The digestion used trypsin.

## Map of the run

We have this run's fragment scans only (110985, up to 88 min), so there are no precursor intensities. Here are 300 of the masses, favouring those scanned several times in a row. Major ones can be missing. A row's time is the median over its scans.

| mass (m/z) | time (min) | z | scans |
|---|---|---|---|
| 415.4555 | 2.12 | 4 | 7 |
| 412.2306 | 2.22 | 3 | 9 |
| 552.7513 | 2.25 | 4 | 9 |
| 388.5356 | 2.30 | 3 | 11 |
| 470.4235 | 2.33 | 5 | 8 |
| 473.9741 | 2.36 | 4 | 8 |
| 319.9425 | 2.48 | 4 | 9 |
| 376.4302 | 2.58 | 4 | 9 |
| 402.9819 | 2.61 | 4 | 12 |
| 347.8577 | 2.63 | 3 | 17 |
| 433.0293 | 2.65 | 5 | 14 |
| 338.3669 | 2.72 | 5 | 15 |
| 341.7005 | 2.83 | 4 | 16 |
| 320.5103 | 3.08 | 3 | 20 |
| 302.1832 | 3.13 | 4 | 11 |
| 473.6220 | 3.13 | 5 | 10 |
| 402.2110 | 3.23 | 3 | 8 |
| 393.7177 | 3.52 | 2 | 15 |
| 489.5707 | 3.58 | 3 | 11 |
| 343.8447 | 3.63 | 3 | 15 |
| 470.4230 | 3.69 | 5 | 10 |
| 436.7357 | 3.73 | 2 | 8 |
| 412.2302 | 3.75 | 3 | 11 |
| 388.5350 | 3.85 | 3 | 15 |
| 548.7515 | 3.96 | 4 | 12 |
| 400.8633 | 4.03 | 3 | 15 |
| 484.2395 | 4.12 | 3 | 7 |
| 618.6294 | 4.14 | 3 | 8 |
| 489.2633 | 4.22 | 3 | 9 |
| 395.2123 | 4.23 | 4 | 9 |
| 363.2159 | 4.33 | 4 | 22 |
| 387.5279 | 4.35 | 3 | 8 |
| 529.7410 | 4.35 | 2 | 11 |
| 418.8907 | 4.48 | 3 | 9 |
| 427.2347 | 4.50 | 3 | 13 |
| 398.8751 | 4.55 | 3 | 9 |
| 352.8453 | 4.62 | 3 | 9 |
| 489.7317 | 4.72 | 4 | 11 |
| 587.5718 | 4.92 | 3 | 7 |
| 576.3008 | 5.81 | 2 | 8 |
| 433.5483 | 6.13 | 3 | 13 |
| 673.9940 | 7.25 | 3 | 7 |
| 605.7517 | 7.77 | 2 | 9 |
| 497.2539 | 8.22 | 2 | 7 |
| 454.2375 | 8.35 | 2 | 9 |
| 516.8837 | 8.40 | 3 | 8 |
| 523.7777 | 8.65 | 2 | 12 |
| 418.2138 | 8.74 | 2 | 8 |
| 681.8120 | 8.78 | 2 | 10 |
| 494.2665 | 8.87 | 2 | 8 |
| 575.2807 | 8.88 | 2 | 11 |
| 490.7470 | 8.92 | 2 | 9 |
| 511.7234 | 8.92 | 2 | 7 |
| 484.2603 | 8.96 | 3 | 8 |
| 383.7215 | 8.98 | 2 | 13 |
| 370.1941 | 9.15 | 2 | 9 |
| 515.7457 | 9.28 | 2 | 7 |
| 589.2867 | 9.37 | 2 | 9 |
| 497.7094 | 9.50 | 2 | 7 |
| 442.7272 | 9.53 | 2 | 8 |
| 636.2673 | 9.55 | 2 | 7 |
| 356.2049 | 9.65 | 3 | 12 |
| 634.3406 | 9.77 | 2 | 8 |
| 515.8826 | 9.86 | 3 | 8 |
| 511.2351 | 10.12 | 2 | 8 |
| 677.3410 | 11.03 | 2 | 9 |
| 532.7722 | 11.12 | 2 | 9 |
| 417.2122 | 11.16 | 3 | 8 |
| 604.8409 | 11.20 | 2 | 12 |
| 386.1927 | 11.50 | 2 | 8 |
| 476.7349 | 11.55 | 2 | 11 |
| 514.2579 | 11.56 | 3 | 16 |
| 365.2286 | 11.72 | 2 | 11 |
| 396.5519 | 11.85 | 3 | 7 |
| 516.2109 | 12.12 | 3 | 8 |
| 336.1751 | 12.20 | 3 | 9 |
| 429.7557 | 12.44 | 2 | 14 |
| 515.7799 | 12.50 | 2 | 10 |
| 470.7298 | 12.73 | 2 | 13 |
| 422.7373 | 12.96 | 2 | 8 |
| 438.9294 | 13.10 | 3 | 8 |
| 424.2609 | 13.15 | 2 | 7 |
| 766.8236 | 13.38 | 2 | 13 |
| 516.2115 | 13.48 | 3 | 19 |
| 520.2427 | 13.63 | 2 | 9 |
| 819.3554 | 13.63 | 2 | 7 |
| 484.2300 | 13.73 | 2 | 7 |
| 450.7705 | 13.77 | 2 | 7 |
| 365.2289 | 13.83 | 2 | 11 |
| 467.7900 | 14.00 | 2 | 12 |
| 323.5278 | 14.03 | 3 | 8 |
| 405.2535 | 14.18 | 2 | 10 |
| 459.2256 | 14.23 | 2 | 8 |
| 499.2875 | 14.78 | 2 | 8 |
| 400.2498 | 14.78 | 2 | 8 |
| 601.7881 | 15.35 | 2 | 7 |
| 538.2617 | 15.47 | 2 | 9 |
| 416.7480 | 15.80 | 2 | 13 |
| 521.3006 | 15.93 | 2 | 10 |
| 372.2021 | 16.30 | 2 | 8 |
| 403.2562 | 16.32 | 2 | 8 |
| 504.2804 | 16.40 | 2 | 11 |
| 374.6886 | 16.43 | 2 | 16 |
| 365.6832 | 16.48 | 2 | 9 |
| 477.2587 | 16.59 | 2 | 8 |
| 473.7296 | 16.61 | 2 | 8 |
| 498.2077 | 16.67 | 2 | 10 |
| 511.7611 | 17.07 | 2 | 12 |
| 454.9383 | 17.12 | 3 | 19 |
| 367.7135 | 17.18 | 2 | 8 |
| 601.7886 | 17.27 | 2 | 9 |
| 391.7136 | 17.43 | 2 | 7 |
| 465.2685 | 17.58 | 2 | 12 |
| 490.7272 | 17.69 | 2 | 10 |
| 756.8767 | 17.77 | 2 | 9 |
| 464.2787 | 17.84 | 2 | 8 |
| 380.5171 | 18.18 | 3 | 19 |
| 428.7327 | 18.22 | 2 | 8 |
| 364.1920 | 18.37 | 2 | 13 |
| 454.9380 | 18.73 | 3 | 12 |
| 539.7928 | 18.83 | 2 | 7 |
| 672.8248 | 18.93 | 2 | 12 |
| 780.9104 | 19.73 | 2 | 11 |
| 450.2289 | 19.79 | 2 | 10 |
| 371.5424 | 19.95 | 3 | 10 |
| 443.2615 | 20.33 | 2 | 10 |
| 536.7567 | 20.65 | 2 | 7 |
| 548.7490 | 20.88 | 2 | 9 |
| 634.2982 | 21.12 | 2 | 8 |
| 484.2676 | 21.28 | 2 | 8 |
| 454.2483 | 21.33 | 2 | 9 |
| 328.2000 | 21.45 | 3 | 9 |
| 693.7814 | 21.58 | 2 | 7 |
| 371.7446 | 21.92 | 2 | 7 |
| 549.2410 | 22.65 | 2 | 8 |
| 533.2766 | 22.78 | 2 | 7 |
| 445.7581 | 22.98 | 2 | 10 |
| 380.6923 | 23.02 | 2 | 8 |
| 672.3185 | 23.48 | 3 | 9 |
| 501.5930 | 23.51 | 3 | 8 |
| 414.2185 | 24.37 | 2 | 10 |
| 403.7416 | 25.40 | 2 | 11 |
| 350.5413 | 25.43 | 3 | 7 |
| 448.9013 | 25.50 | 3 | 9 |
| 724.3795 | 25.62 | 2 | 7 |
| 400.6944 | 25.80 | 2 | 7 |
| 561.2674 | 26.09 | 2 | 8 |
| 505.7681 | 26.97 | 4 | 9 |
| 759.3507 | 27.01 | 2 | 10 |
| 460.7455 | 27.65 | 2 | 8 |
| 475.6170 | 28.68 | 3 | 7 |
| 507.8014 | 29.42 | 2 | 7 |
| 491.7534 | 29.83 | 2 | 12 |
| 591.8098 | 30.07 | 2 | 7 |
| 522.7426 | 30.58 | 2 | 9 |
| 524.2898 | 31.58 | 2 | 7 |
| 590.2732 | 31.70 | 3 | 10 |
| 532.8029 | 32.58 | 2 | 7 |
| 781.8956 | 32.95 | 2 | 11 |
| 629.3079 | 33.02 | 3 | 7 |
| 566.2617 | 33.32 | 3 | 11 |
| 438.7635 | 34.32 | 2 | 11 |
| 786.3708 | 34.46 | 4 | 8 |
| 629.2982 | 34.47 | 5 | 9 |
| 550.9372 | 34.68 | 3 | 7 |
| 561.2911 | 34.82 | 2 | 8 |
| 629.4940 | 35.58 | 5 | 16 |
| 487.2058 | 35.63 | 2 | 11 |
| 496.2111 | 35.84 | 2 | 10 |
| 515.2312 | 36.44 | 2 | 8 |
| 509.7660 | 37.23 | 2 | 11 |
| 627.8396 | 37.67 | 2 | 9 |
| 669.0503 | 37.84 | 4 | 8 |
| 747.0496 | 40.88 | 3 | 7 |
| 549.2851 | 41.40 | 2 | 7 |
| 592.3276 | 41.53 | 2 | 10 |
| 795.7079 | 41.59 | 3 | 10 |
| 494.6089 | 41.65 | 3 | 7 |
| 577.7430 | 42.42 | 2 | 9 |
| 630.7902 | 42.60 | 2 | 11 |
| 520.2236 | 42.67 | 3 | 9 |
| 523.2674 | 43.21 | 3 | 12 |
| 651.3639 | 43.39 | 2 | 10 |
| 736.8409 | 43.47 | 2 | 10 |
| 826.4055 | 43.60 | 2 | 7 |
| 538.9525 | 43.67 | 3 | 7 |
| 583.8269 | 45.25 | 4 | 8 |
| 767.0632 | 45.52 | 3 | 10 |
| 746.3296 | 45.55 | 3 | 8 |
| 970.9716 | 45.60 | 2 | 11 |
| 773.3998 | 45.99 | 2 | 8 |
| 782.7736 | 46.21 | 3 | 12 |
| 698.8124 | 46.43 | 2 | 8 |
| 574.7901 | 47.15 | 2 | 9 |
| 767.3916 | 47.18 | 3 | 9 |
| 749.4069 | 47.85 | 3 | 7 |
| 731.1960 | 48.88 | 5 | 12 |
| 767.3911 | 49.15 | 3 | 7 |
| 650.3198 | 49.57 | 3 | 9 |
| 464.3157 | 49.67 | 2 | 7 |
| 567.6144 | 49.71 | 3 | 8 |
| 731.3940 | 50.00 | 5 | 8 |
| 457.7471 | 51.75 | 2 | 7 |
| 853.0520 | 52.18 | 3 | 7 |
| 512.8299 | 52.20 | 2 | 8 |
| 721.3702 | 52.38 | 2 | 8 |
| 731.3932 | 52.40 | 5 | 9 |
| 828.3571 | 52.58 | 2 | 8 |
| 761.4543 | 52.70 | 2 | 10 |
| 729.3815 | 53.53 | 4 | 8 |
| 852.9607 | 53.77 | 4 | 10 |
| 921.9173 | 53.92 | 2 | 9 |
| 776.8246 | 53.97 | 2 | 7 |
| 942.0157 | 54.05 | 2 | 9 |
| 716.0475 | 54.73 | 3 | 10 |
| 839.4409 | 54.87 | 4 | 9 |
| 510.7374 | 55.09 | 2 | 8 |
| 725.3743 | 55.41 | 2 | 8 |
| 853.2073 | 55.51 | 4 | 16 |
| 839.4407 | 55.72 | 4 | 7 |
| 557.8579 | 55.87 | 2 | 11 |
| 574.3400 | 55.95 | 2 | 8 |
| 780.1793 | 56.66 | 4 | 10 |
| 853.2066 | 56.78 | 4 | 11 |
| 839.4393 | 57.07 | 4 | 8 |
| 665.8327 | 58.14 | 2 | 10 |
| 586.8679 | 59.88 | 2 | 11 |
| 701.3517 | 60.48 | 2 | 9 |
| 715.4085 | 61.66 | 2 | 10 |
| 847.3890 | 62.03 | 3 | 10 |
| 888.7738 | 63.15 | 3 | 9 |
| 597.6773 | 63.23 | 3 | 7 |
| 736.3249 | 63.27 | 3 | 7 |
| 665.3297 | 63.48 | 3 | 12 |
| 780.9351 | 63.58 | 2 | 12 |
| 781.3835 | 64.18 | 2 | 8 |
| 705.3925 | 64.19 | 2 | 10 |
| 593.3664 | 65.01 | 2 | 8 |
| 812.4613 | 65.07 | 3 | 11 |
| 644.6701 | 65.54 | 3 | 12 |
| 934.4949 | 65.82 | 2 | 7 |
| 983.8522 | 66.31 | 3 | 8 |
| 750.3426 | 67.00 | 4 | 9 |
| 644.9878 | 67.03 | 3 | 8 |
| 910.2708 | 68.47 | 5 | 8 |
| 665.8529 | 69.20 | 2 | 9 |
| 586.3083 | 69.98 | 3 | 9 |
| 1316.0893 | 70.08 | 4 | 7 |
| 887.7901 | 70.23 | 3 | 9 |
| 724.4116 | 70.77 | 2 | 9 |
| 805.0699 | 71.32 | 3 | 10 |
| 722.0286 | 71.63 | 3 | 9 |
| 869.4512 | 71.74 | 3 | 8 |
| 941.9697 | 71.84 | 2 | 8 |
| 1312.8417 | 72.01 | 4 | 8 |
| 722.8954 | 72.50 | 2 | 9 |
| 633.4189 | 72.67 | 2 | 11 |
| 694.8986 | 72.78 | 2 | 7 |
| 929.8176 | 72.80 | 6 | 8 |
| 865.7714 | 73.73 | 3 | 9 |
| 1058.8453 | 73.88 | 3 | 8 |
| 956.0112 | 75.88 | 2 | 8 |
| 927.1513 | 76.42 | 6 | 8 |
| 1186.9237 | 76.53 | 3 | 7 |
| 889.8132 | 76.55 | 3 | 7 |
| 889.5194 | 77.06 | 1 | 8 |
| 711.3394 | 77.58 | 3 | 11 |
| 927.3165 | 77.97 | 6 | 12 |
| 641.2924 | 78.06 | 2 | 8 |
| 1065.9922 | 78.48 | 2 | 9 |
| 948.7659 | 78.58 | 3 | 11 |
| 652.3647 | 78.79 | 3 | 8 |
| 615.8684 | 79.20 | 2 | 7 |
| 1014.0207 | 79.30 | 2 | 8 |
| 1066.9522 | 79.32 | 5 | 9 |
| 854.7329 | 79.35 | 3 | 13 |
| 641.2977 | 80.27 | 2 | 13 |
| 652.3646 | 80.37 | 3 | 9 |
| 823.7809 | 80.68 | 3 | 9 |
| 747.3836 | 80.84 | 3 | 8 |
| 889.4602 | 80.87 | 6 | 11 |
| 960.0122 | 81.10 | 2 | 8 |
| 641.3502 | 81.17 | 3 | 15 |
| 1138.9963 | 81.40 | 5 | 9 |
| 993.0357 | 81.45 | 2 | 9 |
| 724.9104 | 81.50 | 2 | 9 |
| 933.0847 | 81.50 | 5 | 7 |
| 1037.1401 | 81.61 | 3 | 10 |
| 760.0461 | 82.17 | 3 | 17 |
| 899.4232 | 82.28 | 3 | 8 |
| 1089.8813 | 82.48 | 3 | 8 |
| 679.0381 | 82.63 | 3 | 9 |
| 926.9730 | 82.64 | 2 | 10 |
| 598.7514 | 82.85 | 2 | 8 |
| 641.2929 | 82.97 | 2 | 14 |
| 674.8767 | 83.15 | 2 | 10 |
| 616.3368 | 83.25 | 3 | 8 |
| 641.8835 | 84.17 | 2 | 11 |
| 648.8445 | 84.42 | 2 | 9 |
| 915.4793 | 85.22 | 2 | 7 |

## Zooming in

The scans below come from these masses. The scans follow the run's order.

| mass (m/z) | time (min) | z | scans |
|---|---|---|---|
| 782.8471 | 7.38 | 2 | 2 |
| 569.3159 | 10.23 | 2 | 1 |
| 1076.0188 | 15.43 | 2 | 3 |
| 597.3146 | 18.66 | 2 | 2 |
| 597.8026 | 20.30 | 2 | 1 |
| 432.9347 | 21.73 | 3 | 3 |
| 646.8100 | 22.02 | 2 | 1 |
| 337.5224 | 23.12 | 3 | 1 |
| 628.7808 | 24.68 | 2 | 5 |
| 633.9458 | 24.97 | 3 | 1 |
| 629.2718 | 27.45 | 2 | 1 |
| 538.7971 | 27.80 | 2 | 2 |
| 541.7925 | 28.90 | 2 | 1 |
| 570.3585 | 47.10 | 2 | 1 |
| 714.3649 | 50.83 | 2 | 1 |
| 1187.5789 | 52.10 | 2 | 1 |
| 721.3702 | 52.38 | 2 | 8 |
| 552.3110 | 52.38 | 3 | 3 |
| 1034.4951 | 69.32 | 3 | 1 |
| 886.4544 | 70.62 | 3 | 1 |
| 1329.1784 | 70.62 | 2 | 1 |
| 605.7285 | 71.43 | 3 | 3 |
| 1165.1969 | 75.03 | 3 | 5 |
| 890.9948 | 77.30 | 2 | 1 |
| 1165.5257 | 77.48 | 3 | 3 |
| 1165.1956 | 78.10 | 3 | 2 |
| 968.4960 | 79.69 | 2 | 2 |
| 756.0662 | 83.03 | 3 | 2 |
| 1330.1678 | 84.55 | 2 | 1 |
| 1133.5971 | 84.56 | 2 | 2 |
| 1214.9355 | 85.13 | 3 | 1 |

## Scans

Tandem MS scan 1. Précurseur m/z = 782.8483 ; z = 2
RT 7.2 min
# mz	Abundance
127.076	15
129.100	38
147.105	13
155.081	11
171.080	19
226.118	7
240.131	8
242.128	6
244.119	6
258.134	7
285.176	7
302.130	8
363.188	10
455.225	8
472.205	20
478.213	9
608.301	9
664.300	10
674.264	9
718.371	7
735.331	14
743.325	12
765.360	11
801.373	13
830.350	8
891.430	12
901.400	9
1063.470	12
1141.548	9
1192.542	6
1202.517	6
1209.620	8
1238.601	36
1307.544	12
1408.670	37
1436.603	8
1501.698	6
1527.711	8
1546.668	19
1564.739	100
Peptide: KEDEGDGVAWDSEK 0.90
Assignments: 240.131 b2-H2O, 363.188 y3, 478.213 y4, 664.300 y5, 674.264 b6, 735.331 y6, 830.350 b8, 891.430 y8, 901.400 b9, 1063.470 y10, 1202.517 b11, 1307.544 y12, 1436.603 y13

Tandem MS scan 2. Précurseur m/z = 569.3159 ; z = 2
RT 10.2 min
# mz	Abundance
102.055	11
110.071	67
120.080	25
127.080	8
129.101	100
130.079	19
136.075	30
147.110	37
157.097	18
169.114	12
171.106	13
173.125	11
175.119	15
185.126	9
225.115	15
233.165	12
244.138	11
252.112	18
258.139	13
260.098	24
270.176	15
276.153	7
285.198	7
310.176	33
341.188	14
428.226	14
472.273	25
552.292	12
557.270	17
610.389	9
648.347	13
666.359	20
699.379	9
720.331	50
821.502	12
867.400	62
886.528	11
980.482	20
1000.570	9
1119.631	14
Peptide: HNLTSLPVEK 0.99
Assignments: 102.055 imm E, 110.071 imm H, 147.110 y1, 252.112 b2, 276.153 y2, 472.273 y4, 648.347 b6-H2O, 666.359 b6, 886.528 y8, 1000.570 y9

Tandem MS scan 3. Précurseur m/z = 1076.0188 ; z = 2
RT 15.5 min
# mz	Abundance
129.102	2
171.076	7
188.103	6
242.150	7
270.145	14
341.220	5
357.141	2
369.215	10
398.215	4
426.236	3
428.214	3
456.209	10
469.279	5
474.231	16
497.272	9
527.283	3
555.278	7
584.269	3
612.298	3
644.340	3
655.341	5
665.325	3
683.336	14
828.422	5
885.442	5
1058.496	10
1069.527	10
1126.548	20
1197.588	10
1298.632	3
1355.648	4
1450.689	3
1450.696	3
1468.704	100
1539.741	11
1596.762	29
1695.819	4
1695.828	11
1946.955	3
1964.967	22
Peptide: GEP[+15.9949]GVVGAP[+15.9949]GTAGPSGPSGLP[+15.9949]GER 0.75
Assignments: 171.076 internal-P[+15.9949]G, 270.145 internal-P[+15.9949]GV, 357.141 b4, 369.215 internal-P[+15.9949]GVV, 426.236 internal-P[+15.9949]GVVG, 428.214 a5, 456.209 b5, 474.231 y4, 497.272 internal-P[+15.9949]GVVGA, 527.283 a6, 555.278 b6, 612.298 b7, 644.340 y6, 655.341 a8, 665.325 b8-H2O, 683.336 b8, 828.422 y8, 885.442 y9, 1069.527 y11, 1126.548 y12, 1197.588 y13, 1298.632 y14, 1355.648 y15, 1450.689 y16-H2O, 1468.704 y16, 1539.741 y17, 1596.762 y18, 1695.828 y19, 1946.955 y22-H2O, 1964.967 y22

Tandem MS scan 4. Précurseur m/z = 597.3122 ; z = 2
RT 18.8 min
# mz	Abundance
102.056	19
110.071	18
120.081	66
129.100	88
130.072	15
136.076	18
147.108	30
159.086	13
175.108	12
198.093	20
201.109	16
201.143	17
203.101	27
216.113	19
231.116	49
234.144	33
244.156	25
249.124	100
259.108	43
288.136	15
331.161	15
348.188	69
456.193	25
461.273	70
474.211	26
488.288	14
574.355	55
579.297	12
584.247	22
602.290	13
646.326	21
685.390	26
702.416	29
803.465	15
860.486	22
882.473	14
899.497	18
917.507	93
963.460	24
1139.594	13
Peptide: EFGGTQIINSK 0.99
Assignments: 102.056 a1, 120.081 imm F, 234.144 y2, 249.124 a2, 259.108 b2-H2O, 331.161 y3-NH3, 348.188 y3, 461.273 y4, 574.355 y5, 685.390 y6-NH3, 702.416 y6, 803.465 y7, 860.486 y8, 899.497 y9-H2O, 917.507 y9

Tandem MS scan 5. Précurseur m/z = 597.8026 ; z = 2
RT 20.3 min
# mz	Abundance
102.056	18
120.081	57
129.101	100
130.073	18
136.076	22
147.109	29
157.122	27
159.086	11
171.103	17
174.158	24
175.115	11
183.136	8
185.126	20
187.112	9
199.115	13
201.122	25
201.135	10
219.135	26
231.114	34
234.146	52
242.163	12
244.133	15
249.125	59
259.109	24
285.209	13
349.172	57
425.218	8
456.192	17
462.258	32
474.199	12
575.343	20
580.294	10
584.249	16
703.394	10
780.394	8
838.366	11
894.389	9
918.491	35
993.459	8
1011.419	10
Relative to scan 4, the neutral mass is about 0.98 Da heavier. Shared peaks include scan 4's y2. Shifted by that mass: that scan's y3 to 349.172, y4 to 462.258, y5 to 575.343, y6 to 703.394, y9 to 918.491.
Peptide: EFGGTQIIN[+0.9840]SK 0.99
Assignments: 102.056 a1, 120.081 imm F, 234.146 y2, 249.125 a2, 259.109 b2-H2O, 349.172 y3, 462.258 y4, 474.199 b5-H2O, 575.343 y5, 703.394 y6, 918.491 y9

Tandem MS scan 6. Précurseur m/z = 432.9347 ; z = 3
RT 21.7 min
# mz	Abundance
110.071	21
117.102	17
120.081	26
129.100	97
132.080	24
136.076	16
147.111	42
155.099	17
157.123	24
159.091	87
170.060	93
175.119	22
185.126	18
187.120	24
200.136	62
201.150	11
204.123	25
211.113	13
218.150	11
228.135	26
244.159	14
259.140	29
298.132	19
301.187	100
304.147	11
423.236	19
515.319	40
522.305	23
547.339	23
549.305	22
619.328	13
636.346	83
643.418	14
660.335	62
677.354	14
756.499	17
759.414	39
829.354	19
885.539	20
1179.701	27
Peptide: VQALELKPSLAK 0.99
Assignments: 147.111 y1, 218.150 y2, 228.135 b2, 515.319 y5, 643.418 y6, 756.499 y7, 885.539 y8, 1179.701 y11-H2O

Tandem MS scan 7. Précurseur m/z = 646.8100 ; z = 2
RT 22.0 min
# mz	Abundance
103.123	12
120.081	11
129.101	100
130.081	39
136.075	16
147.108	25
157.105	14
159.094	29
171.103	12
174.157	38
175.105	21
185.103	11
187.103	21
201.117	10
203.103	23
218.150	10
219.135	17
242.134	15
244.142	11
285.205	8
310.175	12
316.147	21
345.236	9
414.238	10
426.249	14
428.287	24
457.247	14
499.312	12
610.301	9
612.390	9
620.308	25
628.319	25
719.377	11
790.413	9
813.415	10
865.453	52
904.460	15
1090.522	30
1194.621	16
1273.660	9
Peptide: TTGENAVYFYK 0.99
Assignments: 120.081 imm F, 129.101 y1-H2O, 136.075 imm Y, 175.105 a2, 203.103 b2, 310.175 y2, 457.247 y3, 620.308 y4, 719.377 y5, 790.413 y6, 904.460 y7, 1090.522 y9

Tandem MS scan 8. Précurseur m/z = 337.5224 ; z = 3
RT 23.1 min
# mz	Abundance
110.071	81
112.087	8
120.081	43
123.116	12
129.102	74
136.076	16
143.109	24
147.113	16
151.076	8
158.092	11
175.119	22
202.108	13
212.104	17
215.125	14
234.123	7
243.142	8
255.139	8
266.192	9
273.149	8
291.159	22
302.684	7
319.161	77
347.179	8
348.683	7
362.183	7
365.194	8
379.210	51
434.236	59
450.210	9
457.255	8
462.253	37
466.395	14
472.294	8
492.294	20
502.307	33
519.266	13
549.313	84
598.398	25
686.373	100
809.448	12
Peptide: PNLHGIFGR 0.95; else PNLHGLFGR 0.05
Mass alone cannot separate the I and L versions.
Assignments for the first candidate: 110.071 imm H, 112.087 imm R-NH3, 120.081 imm F, 158.092 y1-NH3, 175.119 y1, 212.104 b2, 362.183 y3-NH3, 365.194 internal-NLH, 379.210 y3, 457.255 y8++, 462.253 b4, 492.294 y4, 519.266 b5, 549.313 y5, 686.373 y6

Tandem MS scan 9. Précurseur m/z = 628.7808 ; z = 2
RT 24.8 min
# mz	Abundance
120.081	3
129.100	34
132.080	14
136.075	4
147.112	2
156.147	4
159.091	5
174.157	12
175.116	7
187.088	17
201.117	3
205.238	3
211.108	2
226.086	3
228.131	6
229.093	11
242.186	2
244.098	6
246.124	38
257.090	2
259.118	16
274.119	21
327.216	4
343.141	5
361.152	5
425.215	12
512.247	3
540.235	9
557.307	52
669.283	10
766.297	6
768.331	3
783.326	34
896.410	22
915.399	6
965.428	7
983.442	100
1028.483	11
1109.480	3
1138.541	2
Peptide: SWSLNEDSYR 0.99
Assignments: 136.075 imm Y, 159.091 imm W, 175.116 y1, 246.124 a2, 274.119 b2, 343.141 b3-H2O, 361.152 b3, 425.215 y3, 540.235 y4, 669.283 y5, 766.297 y6-NH3, 783.326 y6, 896.410 y7, 965.428 y8-H2O, 983.442 y8

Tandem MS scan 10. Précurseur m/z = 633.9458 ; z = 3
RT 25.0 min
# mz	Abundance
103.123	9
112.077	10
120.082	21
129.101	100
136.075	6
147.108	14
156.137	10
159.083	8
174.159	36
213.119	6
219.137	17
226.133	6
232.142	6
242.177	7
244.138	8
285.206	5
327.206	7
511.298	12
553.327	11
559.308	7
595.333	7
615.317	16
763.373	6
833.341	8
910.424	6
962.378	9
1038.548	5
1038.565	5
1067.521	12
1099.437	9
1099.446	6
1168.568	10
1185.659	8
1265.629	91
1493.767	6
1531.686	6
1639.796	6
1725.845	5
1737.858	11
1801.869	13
Peptide: [+27.9949]-DPKVFWHEGENGEDGR 0.20; else DPK[+27.9949]VFWHEGENGEDGR 0.15
Same sequence; the site is what is uncertain.
Assignments for the first candidate: 120.082 imm F, 232.142 y2, 615.317 b5, 833.341 y8, 962.378 y9, 1099.437 y10, 1531.686 y13

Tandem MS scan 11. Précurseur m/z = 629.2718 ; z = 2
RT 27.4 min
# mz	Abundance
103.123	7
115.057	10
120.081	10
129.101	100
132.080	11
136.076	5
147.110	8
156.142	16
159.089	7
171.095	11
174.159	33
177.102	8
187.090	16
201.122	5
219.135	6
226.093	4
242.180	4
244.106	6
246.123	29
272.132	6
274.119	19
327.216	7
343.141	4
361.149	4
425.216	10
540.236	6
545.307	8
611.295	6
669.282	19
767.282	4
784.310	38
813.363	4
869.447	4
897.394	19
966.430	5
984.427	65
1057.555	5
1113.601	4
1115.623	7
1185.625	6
Compared with scan 9, the neutral mass is about 0.98 Da heavier. The peaks in common include that scan's b2, b3, y3, y4 and y5. Moved by the same mass: that scan's y6 to 784.310, y7 to 897.394, y8 to 984.427.
Peptide: SWSLN[+0.9840]EDSYR 0.99
Assignments: 136.076 imm Y, 159.089 imm W, 201.122 internal-SL, 246.123 a2, 274.119 b2, 343.141 b3-H2O, 361.149 b3, 425.216 y3, 540.236 y4, 669.282 y5, 767.282 y6-NH3, 784.310 y6, 897.394 y7, 966.430 y8-H2O, 984.427 y8

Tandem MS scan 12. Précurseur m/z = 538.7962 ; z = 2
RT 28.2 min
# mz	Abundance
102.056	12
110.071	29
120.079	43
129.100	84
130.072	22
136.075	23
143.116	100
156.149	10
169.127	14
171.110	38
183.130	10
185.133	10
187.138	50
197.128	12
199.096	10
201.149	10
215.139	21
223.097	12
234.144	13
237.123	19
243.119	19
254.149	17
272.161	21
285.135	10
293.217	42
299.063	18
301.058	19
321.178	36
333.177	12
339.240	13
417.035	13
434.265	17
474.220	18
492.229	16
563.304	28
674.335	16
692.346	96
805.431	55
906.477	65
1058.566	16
Peptide: GLTLEEISSK 0.99
Assignments: 102.056 imm E, 143.116 a2, 197.128 internal-LT-H2O, 215.139 internal-LT, 234.144 y2, 254.149 b3-H2O, 272.161 b3, 321.178 y3, 434.265 y4, 563.304 y5, 674.335 y6-H2O, 692.346 y6, 805.431 y7, 906.477 y8

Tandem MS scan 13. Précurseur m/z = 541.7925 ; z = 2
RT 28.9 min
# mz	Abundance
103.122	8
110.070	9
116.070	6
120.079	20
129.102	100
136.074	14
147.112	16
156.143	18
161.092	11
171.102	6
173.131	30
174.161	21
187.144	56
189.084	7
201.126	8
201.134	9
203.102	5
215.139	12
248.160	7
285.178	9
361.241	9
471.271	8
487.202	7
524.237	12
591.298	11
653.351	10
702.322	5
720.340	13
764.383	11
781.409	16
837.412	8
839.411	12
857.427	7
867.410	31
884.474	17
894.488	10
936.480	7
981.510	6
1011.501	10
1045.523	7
Peptide: TSLQEYLTK 0.99
Assignments: 129.102 y1-H2O, 136.074 imm Y, 147.112 y1, 161.092 a2, 189.084 b2, 248.160 y2, 361.241 y3, 653.351 y5, 764.383 y6-NH3, 781.409 y6, 894.488 y7, 936.480 b8, 981.510 y8

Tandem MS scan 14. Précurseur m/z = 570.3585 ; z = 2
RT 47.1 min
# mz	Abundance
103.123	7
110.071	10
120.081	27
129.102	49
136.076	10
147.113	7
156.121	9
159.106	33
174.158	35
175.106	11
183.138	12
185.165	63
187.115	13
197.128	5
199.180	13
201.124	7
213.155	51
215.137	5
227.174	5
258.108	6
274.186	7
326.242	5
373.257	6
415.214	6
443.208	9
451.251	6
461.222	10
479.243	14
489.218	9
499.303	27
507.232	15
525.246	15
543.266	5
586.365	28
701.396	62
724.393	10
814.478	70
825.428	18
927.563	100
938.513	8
Peptide: LVILDNVVVR 0.90
Assignments: 185.165 a2, 199.180 internal-IL-CO, 227.174 internal-IL, 274.186 y2, 326.242 b3, 373.257 y3, 586.365 y5, 701.396 y6, 814.478 y7, 927.563 y8

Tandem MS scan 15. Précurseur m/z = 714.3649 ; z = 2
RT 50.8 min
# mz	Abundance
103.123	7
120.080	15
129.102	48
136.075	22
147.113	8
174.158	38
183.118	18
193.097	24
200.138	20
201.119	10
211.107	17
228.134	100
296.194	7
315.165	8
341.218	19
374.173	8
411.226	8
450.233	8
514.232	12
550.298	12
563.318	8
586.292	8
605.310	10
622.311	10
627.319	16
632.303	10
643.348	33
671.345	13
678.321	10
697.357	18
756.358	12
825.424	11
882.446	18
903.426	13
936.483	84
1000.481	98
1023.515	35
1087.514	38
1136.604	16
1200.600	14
Peptide: LNLSPFELM[+15.9949]GYK 0.99
Assignments: 120.080 imm F, 129.102 y1-H2O, 136.075 imm Y, 147.113 y1, 200.138 a2, 211.107 b2-NH3, 228.134 b2, 315.165 internal-NLS, 341.218 b3, 374.173 internal-PFE, 411.226 b4-NH3, 450.233 y4-CH4SO, 514.232 y4, 563.318 y5-CH4SO, 627.319 y5, 756.358 y6, 903.426 y7, 936.483 y8-CH4SO, 1000.481 y8, 1023.515 y9-CH4SO, 1087.514 y9, 1136.604 y10-CH4SO, 1200.600 y10

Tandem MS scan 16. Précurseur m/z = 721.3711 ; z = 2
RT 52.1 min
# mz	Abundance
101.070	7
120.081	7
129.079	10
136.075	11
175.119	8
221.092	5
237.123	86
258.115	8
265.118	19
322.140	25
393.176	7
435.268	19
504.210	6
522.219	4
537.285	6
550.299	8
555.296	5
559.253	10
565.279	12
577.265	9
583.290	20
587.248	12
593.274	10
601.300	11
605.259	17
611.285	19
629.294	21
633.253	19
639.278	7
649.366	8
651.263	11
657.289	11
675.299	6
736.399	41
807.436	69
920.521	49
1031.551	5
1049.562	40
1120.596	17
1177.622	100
Peptide: TYGAELASVDFLR 0.99
Assignments: 120.081 imm F, 136.075 imm Y, 175.119 y1, 221.092 internal-YG, 237.123 a2, 265.118 b2, 322.140 b3, 393.176 b4, 435.268 y3, 504.210 b5-H2O, 522.219 b5, 550.299 y4, 649.366 y5, 736.399 y6, 807.436 y7, 920.521 y8, 1031.551 y9-H2O, 1049.562 y9, 1120.596 y10, 1177.622 y11

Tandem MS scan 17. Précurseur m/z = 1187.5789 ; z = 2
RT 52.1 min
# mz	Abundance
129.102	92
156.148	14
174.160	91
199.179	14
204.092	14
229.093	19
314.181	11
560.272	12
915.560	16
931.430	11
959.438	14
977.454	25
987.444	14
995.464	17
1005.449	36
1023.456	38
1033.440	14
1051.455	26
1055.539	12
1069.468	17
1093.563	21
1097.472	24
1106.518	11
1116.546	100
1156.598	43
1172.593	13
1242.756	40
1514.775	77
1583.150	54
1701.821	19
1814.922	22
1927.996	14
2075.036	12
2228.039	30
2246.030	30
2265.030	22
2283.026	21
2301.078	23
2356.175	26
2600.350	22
Peptide: PSDFILAAQSHNPIEDNLHQK 0.75
Assignments: 129.102 y1-H2O, 560.272 b5, 1093.563 y9, 1701.821 y15, 1814.922 y16, 1927.996 y17, 2075.036 y18, 2228.039 b20

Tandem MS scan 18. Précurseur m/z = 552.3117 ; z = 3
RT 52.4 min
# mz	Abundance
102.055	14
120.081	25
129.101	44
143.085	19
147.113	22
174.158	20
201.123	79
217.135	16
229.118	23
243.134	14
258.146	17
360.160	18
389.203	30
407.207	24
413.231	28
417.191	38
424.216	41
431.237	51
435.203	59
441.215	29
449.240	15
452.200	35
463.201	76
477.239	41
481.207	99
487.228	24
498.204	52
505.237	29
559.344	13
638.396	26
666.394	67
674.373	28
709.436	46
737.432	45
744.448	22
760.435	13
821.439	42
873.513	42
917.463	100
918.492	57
Peptide: RPGLELAPFDLEGIK 0.90
Assignments: 102.055 imm E, 120.081 imm F, 129.101 y1-H2O, 147.113 y1, 559.344 y5, 638.396 a6, 666.394 b6, 674.373 y6, 709.436 a7, 737.432 b7, 821.439 y7, 918.492 y8

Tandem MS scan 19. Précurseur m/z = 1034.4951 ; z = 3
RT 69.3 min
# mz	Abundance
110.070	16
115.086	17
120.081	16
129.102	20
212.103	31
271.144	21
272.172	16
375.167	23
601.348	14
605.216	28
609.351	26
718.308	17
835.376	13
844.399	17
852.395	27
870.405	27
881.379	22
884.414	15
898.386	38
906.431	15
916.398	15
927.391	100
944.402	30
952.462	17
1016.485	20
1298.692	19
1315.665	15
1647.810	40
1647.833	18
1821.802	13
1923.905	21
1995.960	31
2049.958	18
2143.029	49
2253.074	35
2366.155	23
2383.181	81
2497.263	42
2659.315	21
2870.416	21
Peptide: DDPNYILQFANYPN[+0.9840]HSGLGLFDIHSPR 0.80; else DDPNYILQFAN[+0.9840]YPNHSGLGLFDIHSPR 0.05
Same sequence; the site is what is uncertain.
Assignments for the first candidate: 110.070 imm H, 120.081 imm F, 272.172 y2, 375.167 internal-PNY, 605.216 b5, 609.351 y5, 718.308 b6, 1298.692 y12, 1647.833 y15, 1995.960 y18, 2143.029 y19, 2253.074 y20-H2O, 2366.155 y21-H2O, 2497.263 y22

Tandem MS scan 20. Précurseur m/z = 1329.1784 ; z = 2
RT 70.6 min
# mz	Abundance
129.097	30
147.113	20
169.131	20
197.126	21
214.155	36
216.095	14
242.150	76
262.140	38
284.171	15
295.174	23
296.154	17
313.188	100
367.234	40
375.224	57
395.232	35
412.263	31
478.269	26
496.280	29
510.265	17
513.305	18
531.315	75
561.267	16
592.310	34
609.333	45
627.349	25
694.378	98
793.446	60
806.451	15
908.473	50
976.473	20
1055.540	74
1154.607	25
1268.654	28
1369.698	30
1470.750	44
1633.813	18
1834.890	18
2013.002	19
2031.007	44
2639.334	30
Peptide: QLAVTNPVSNYTTNVFDVYGVIDK 0.99
Assignments: 147.113 y1, 214.155 a2, 242.150 b2, 262.140 y2, 295.174 b3-H2O, 313.188 b3, 375.224 y3, 395.232 b4-NH3, 496.280 b5-NH3, 513.305 b5, 531.315 y5, 561.267 internal-PVSNY, 609.333 b6-H2O, 627.349 b6, 694.378 y6, 793.446 y7, 908.473 y8, 1055.540 y9, 1154.607 y10, 1268.654 y11, 1369.698 y12, 1470.750 y13, 1633.813 y14, 1834.890 y16, 2013.002 y18-H2O, 2031.007 y18

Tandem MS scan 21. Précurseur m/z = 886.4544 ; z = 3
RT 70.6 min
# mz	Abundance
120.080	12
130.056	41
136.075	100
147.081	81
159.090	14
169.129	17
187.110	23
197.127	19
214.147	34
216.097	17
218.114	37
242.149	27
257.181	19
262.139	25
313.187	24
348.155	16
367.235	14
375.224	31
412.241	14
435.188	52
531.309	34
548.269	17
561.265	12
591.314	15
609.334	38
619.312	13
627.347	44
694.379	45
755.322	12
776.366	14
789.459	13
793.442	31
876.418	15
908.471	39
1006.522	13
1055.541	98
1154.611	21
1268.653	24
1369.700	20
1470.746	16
The same neutral mass as scan 20, in a different charge state and at about the same time. Recurring here: that scan's y6, y7, y8, y9, y10, y11, y12 and y13.
Peptide: QLAVTNPVSNYTTNVFDVYGVIDK 0.99
Assignments: 120.080 imm F, 136.075 imm Y, 187.110 internal-VS, 197.127 internal-PV, 216.097 internal-TN, 242.149 b2, 262.139 y2, 313.187 b3, 375.224 y3, 435.188 internal-DVYG, 531.309 y5, 561.265 internal-PVSNY, 609.334 b6-H2O, 627.347 b6, 694.379 y6, 793.442 y7, 908.471 y8, 1006.522 b10-H2O, 1055.541 y9, 1154.611 y10, 1268.653 y11, 1369.700 y12, 1470.746 y13

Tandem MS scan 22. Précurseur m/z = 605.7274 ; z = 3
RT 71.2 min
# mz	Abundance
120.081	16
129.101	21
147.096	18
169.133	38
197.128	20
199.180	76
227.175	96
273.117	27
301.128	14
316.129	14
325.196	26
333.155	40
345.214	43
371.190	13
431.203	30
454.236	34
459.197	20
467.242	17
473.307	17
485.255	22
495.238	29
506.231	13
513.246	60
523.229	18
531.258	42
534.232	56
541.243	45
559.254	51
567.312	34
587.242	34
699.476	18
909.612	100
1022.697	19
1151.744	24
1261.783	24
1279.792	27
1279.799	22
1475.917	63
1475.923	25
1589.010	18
Peptide: LLIPVQELPLLLKPTK 0.99
Assignments: 129.101 y1-H2O, 199.180 a2, 227.175 b2, 345.214 y3, 371.190 internal-QEL, 473.307 y4, 567.312 internal-PVQEL, 699.476 y6, 909.612 y8, 1022.697 y9, 1151.744 y10, 1261.783 y11-H2O, 1279.799 y11, 1475.917 y13, 1589.010 y14

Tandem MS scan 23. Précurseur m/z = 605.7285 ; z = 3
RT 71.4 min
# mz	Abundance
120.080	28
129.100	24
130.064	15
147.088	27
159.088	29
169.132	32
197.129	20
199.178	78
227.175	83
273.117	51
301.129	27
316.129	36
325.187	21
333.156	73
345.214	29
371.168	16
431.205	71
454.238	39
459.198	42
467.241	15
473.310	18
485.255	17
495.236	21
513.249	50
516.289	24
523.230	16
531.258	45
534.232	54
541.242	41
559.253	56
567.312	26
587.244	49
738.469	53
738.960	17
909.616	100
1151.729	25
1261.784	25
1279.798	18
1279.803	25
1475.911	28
Same precursor as scan 22 and at about the same time. Recurring here: scan 22's b2, y3, y4, y8, y10, y11 and y13.
Peptide: LLIPVQELPLLLKPTK 0.90
Assignments: 199.178 a2, 227.175 b2, 325.187 internal-PVQ, 345.214 y3, 473.310 y4, 567.312 internal-PVQEL, 738.469 y13++, 909.616 y8, 1151.729 y10, 1261.784 y11-H2O, 1279.798 y11, 1475.911 y13

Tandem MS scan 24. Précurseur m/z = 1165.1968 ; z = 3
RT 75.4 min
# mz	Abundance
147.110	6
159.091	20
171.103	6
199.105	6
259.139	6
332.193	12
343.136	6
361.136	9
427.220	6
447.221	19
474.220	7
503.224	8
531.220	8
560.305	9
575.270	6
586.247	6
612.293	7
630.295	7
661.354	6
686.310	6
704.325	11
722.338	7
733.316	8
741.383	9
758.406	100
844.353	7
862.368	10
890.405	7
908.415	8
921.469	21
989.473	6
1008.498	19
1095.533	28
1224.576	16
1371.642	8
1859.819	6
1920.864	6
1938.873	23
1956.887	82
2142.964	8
Peptide: GSTDITFWVGETGWPTDGTNFESSYPTLDNAK 0.99
Assignments: 147.110 y1, 159.091 imm W, 332.193 y3, 361.136 b4, 427.220 internal-PTLD, 447.221 y4, 474.220 b5, 560.305 y5, 575.270 b6, 586.247 internal-PTDGTN, 661.354 y6, 704.325 b7-H2O, 722.338 b7, 741.383 y7-NH3, 758.406 y7, 890.405 b8-H2O, 908.415 b8, 921.469 y8, 989.473 b9-H2O, 1008.498 y9, 1095.533 y10, 1224.576 y11, 1371.642 y12, 1859.819 y17, 1938.873 y18-H2O, 1956.887 y18, 2142.964 y19

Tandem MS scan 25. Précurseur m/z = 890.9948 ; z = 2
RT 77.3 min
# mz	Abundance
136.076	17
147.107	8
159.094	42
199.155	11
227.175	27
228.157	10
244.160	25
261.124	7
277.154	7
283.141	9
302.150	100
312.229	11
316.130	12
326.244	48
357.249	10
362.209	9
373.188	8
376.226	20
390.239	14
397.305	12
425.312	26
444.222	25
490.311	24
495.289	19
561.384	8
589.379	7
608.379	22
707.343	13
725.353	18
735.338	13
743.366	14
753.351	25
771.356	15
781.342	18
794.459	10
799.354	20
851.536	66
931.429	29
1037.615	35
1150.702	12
Peptide: SVWEQLWPGQLVLPK as its M+1 isotope 0.90
Assignments: 159.094 imm W, 283.141 internal-PGQ, 326.244 internal-LVL, 357.249 y3, 373.188 b3, 608.379 internal-PGQLVL, 743.366 b6, 851.536 y8, 1037.615 y9, 1150.702 y10

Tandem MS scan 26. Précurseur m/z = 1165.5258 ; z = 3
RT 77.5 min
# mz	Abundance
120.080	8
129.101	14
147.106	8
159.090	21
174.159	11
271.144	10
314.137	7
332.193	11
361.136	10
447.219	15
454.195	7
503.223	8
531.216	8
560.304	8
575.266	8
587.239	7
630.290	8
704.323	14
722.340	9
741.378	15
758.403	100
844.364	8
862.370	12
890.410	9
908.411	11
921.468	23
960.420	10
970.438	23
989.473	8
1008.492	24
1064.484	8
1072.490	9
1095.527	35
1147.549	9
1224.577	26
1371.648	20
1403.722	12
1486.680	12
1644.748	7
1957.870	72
Against scan 24, this peptide measures about 0.99 Da heavier. Recurring here: that scan's y4, y5, y7, y8, y9, y10, y11 and y12. Shifted by that mass: that scan's y18 to 1957.870.
Peptide: GSTDITFWVGETGWPTDGTN[+0.9840]FESSYPTLDNAK 0.98
Assignments: 120.080 imm F, 129.101 y1-H2O, 159.090 imm W, 314.137 internal-PTD, 332.193 y3, 361.136 b4, 447.219 y4, 560.304 y5, 575.266 b6, 704.323 b7-H2O, 722.340 b7, 741.378 y7-NH3, 758.403 y7, 890.410 b8-H2O, 908.411 b8, 921.468 y8, 970.438 y18-H2O++, 989.473 b9-H2O, 1008.492 y9, 1072.490 y19++, 1095.527 y10, 1224.577 y11, 1371.648 y12, 1486.680 y13, 1644.748 y15, 1957.870 y18

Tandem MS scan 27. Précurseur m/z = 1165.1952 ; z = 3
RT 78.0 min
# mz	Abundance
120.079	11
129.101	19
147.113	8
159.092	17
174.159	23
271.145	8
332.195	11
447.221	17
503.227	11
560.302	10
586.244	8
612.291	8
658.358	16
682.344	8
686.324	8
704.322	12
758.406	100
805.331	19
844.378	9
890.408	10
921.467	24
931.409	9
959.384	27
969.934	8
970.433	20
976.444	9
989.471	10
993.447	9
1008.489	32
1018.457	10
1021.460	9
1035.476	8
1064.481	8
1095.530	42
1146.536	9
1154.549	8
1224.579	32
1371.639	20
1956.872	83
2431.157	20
Same precursor as scan 24, but 3 min later. Recurring here: scan 24's y5, y7, y8, y9, y10, y11, y12 and y18.
Peptide: GSTDITFWVGETGWPTDGTNFESSYPTLDNAK 0.90
Assignments: 120.079 imm F, 129.101 y1-H2O, 147.113 y1, 159.092 imm W, 332.195 y3, 447.221 y4, 560.302 y5, 586.244 internal-PTDGTN, 686.324 y12++, 704.322 b7-H2O, 758.406 y7, 890.408 b8-H2O, 921.467 y8, 969.934 y18-H2O++, 970.433 y18-NH3++, 989.471 b9-H2O, 1008.489 y9, 1095.530 y10, 1224.579 y11, 1371.639 y12, 1956.872 y18

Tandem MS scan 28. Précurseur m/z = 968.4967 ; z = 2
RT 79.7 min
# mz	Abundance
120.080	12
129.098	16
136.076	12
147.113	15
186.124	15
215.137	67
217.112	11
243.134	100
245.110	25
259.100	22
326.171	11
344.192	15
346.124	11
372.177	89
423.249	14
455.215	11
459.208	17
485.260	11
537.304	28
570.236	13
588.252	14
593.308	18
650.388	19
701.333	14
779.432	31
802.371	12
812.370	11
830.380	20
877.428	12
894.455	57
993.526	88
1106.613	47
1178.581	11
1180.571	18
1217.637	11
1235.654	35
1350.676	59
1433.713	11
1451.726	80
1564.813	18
Peptide: IEELTDEIVDELNYLK 0.99
Assignments: 136.076 imm Y, 147.113 y1, 215.137 a2, 243.134 b2, 346.124 internal-TDE, 372.177 b3, 459.208 internal-ELTD, 485.260 b4, 537.304 y4, 650.388 y5, 701.333 b6, 779.432 y6, 812.370 b7-H2O, 830.380 b7, 877.428 y7-NH3, 894.455 y7, 993.526 y8, 1106.613 y9, 1217.637 y10-H2O, 1235.654 y10, 1350.676 y11, 1433.713 y12-H2O, 1451.726 y12, 1564.813 y13

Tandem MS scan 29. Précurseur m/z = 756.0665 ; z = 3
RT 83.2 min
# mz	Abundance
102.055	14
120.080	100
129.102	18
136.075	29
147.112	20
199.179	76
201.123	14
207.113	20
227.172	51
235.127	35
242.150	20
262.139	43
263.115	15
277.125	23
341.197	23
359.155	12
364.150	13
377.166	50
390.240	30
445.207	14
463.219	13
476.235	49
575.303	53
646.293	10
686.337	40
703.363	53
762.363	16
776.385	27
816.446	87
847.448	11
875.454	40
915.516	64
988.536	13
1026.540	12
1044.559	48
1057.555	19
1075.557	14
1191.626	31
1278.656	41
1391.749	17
Peptide: IIYVDDGVLSFEVLQVVDDK 0.99
Assignments: 102.055 imm E, 120.080 imm F, 129.102 y1-H2O, 136.075 imm Y, 147.112 y1, 199.179 a2, 201.123 internal-LS, 242.150 internal-LQ, 262.139 y2, 359.155 y3-H2O, 364.150 internal-SFE, 377.166 y3, 390.240 b3, 463.219 internal-SFEV, 476.235 y4, 575.303 y5, 686.337 y6-NH3, 703.363 y6, 776.385 b7, 816.446 y7, 875.454 b8, 915.516 y8, 988.536 b9, 1026.540 y9-H2O, 1044.559 y9, 1057.555 b10-H2O, 1075.557 b10, 1191.626 y10, 1278.656 y11, 1391.749 y12

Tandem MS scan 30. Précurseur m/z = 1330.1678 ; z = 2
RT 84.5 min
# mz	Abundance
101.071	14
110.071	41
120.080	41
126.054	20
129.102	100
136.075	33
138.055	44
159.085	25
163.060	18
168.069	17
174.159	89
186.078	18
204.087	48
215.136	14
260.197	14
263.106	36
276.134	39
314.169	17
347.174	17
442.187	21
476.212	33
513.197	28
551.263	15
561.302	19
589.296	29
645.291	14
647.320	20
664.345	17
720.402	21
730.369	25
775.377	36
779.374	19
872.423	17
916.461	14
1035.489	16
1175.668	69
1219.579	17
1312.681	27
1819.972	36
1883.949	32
Peptide: FQAELWPTSEFM[+15.9949]PGTAELIAYLK as its M+1 isotope 0.80; else FQAELWP[+15.9949]TSEFMPGTAELIAYLK as its M+1 isotope 0.05
Same sequence; the site is what is uncertain.
Assignments for the first candidate: 101.071 imm Q, 120.080 imm F, 129.102 y1-H2O, 136.075 imm Y, 260.197 y2, 276.134 b2, 314.169 internal-AEL, 347.174 b3, 476.212 b4, 561.302 a5, 589.296 b5, 775.377 b6, 872.423 b7, 1175.668 y11, 1883.949 y17

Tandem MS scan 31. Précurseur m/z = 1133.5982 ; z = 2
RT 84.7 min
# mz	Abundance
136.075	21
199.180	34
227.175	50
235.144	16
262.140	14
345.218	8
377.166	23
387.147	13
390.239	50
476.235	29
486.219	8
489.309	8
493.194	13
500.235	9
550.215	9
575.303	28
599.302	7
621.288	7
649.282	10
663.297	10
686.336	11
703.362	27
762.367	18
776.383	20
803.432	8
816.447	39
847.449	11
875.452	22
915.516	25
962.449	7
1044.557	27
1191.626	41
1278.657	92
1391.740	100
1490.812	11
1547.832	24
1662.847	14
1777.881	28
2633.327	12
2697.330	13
The same neutral mass as scan 29, in a different charge state. The peaks in common include that scan's y5, y6, y7, y8, y9, y10, y11 and y12.
Peptide: IIYVDDGVLSFEVLQVVDDK 0.99
Assignments: 136.075 imm Y, 199.180 a2, 227.175 b2, 262.140 y2, 377.166 y3, 390.239 b3, 476.235 y4, 489.309 b4, 493.194 internal-YVDD, 575.303 y5, 686.336 y6-NH3, 703.362 y6, 776.383 b7, 816.447 y7, 875.452 b8, 915.516 y8, 1044.557 y9, 1191.626 y10, 1278.657 y11, 1391.740 y12, 1490.812 y13, 1547.832 y14, 1662.847 y15, 1777.881 y16

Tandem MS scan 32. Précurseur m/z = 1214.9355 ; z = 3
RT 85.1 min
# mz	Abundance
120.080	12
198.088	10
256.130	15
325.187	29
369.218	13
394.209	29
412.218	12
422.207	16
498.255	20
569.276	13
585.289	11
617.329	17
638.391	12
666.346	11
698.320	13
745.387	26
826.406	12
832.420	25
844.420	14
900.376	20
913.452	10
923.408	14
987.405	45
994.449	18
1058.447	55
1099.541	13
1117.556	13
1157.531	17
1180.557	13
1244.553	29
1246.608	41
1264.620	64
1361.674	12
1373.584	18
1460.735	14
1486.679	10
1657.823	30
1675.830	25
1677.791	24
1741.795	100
Peptide: IAGFEVQSPTSFPVQSLIPSALESVASSDEFM[+15.9949]QK 0.99
Assignments: 120.080 imm F, 256.130 internal-PSA, 325.187 internal-PVQ, 412.218 internal-VQSP, 422.207 y3, 498.255 internal-PSALE, 569.276 y4, 585.289 internal-PSALES, 617.329 b6, 638.391 internal-PVQSLI, 698.320 y5, 745.387 b7, 832.420 b8, 900.376 y7, 923.408 y8-CH4SO, 987.405 y8, 994.449 y9-CH4SO, 1058.447 y9, 1099.541 b11-H2O, 1117.556 b11, 1244.553 y11, 1246.608 b12-H2O, 1264.620 b12, 1361.674 b13, 1373.584 y12, 1460.735 b14, 1486.679 y13, 1657.823 b16-H2O, 1675.830 b16, 1677.791 y16-CH4SO, 1741.795 y16

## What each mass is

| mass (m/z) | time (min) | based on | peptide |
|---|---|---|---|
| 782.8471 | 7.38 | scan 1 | KEDEGDGVAWDSEK |
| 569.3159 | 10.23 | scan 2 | HNLTSLPVEK |
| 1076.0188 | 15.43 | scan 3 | GEP[+15.9949]GVVGAP[+15.9949]GTAGPSGPSGLP[+15.9949]GER (uncertain) |
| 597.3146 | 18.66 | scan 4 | EFGGTQIINSK |
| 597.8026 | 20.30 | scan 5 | EFGGTQIIN[+0.9840]SK |
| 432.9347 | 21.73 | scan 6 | VQALELKPSLAK |
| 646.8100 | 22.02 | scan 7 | TTGENAVYFYK |
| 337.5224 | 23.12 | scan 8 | PNLHGIFGR |
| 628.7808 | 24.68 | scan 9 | SWSLNEDSYR |
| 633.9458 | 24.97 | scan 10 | [+27.9949]-DPKVFWHEGENGEDGR (only a guess) |
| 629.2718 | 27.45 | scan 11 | SWSLN[+0.9840]EDSYR |
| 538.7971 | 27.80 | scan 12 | GLTLEEISSK |
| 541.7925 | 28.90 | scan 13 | TSLQEYLTK |
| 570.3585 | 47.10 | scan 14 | LVILDNVVVR |
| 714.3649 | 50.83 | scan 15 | LNLSPFELM[+15.9949]GYK |
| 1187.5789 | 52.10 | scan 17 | PSDFILAAQSHNPIEDNLHQK (uncertain) |
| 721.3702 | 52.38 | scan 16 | TYGAELASVDFLR |
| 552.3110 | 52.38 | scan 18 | RPGLELAPFDLEGIK |
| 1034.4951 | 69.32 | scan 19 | DDPNYILQFANYPN[+0.9840]HSGLGLFDIHSPR (site uncertain) |
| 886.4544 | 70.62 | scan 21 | QLAVTNPVSNYTTNVFDVYGVIDK |
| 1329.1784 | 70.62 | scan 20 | QLAVTNPVSNYTTNVFDVYGVIDK |
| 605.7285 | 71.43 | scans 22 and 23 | LLIPVQELPLLLKPTK |
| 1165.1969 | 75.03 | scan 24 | GSTDITFWVGETGWPTDGTNFESSYPTLDNAK |
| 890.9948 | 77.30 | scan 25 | SVWEQLWPGQLVLPK as its M+1 isotope |
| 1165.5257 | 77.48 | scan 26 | GSTDITFWVGETGWPTDGTN[+0.9840]FESSYPTLDNAK |
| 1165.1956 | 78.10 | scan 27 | GSTDITFWVGETGWPTDGTNFESSYPTLDNAK |
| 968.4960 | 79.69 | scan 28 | IEELTDEIVDELNYLK |
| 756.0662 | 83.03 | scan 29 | IIYVDDGVLSFEVLQVVDDK |
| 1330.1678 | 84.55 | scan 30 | FQAELWPTSEFM[+15.9949]PGTAELIAYLK as its M+1 isotope (site uncertain) |
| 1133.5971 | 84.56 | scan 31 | IIYVDDGVLSFEVLQVVDDK |
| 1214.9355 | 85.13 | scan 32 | IAGFEVQSPTSFPVQSLIPSALESVASSDEFM[+15.9949]QK |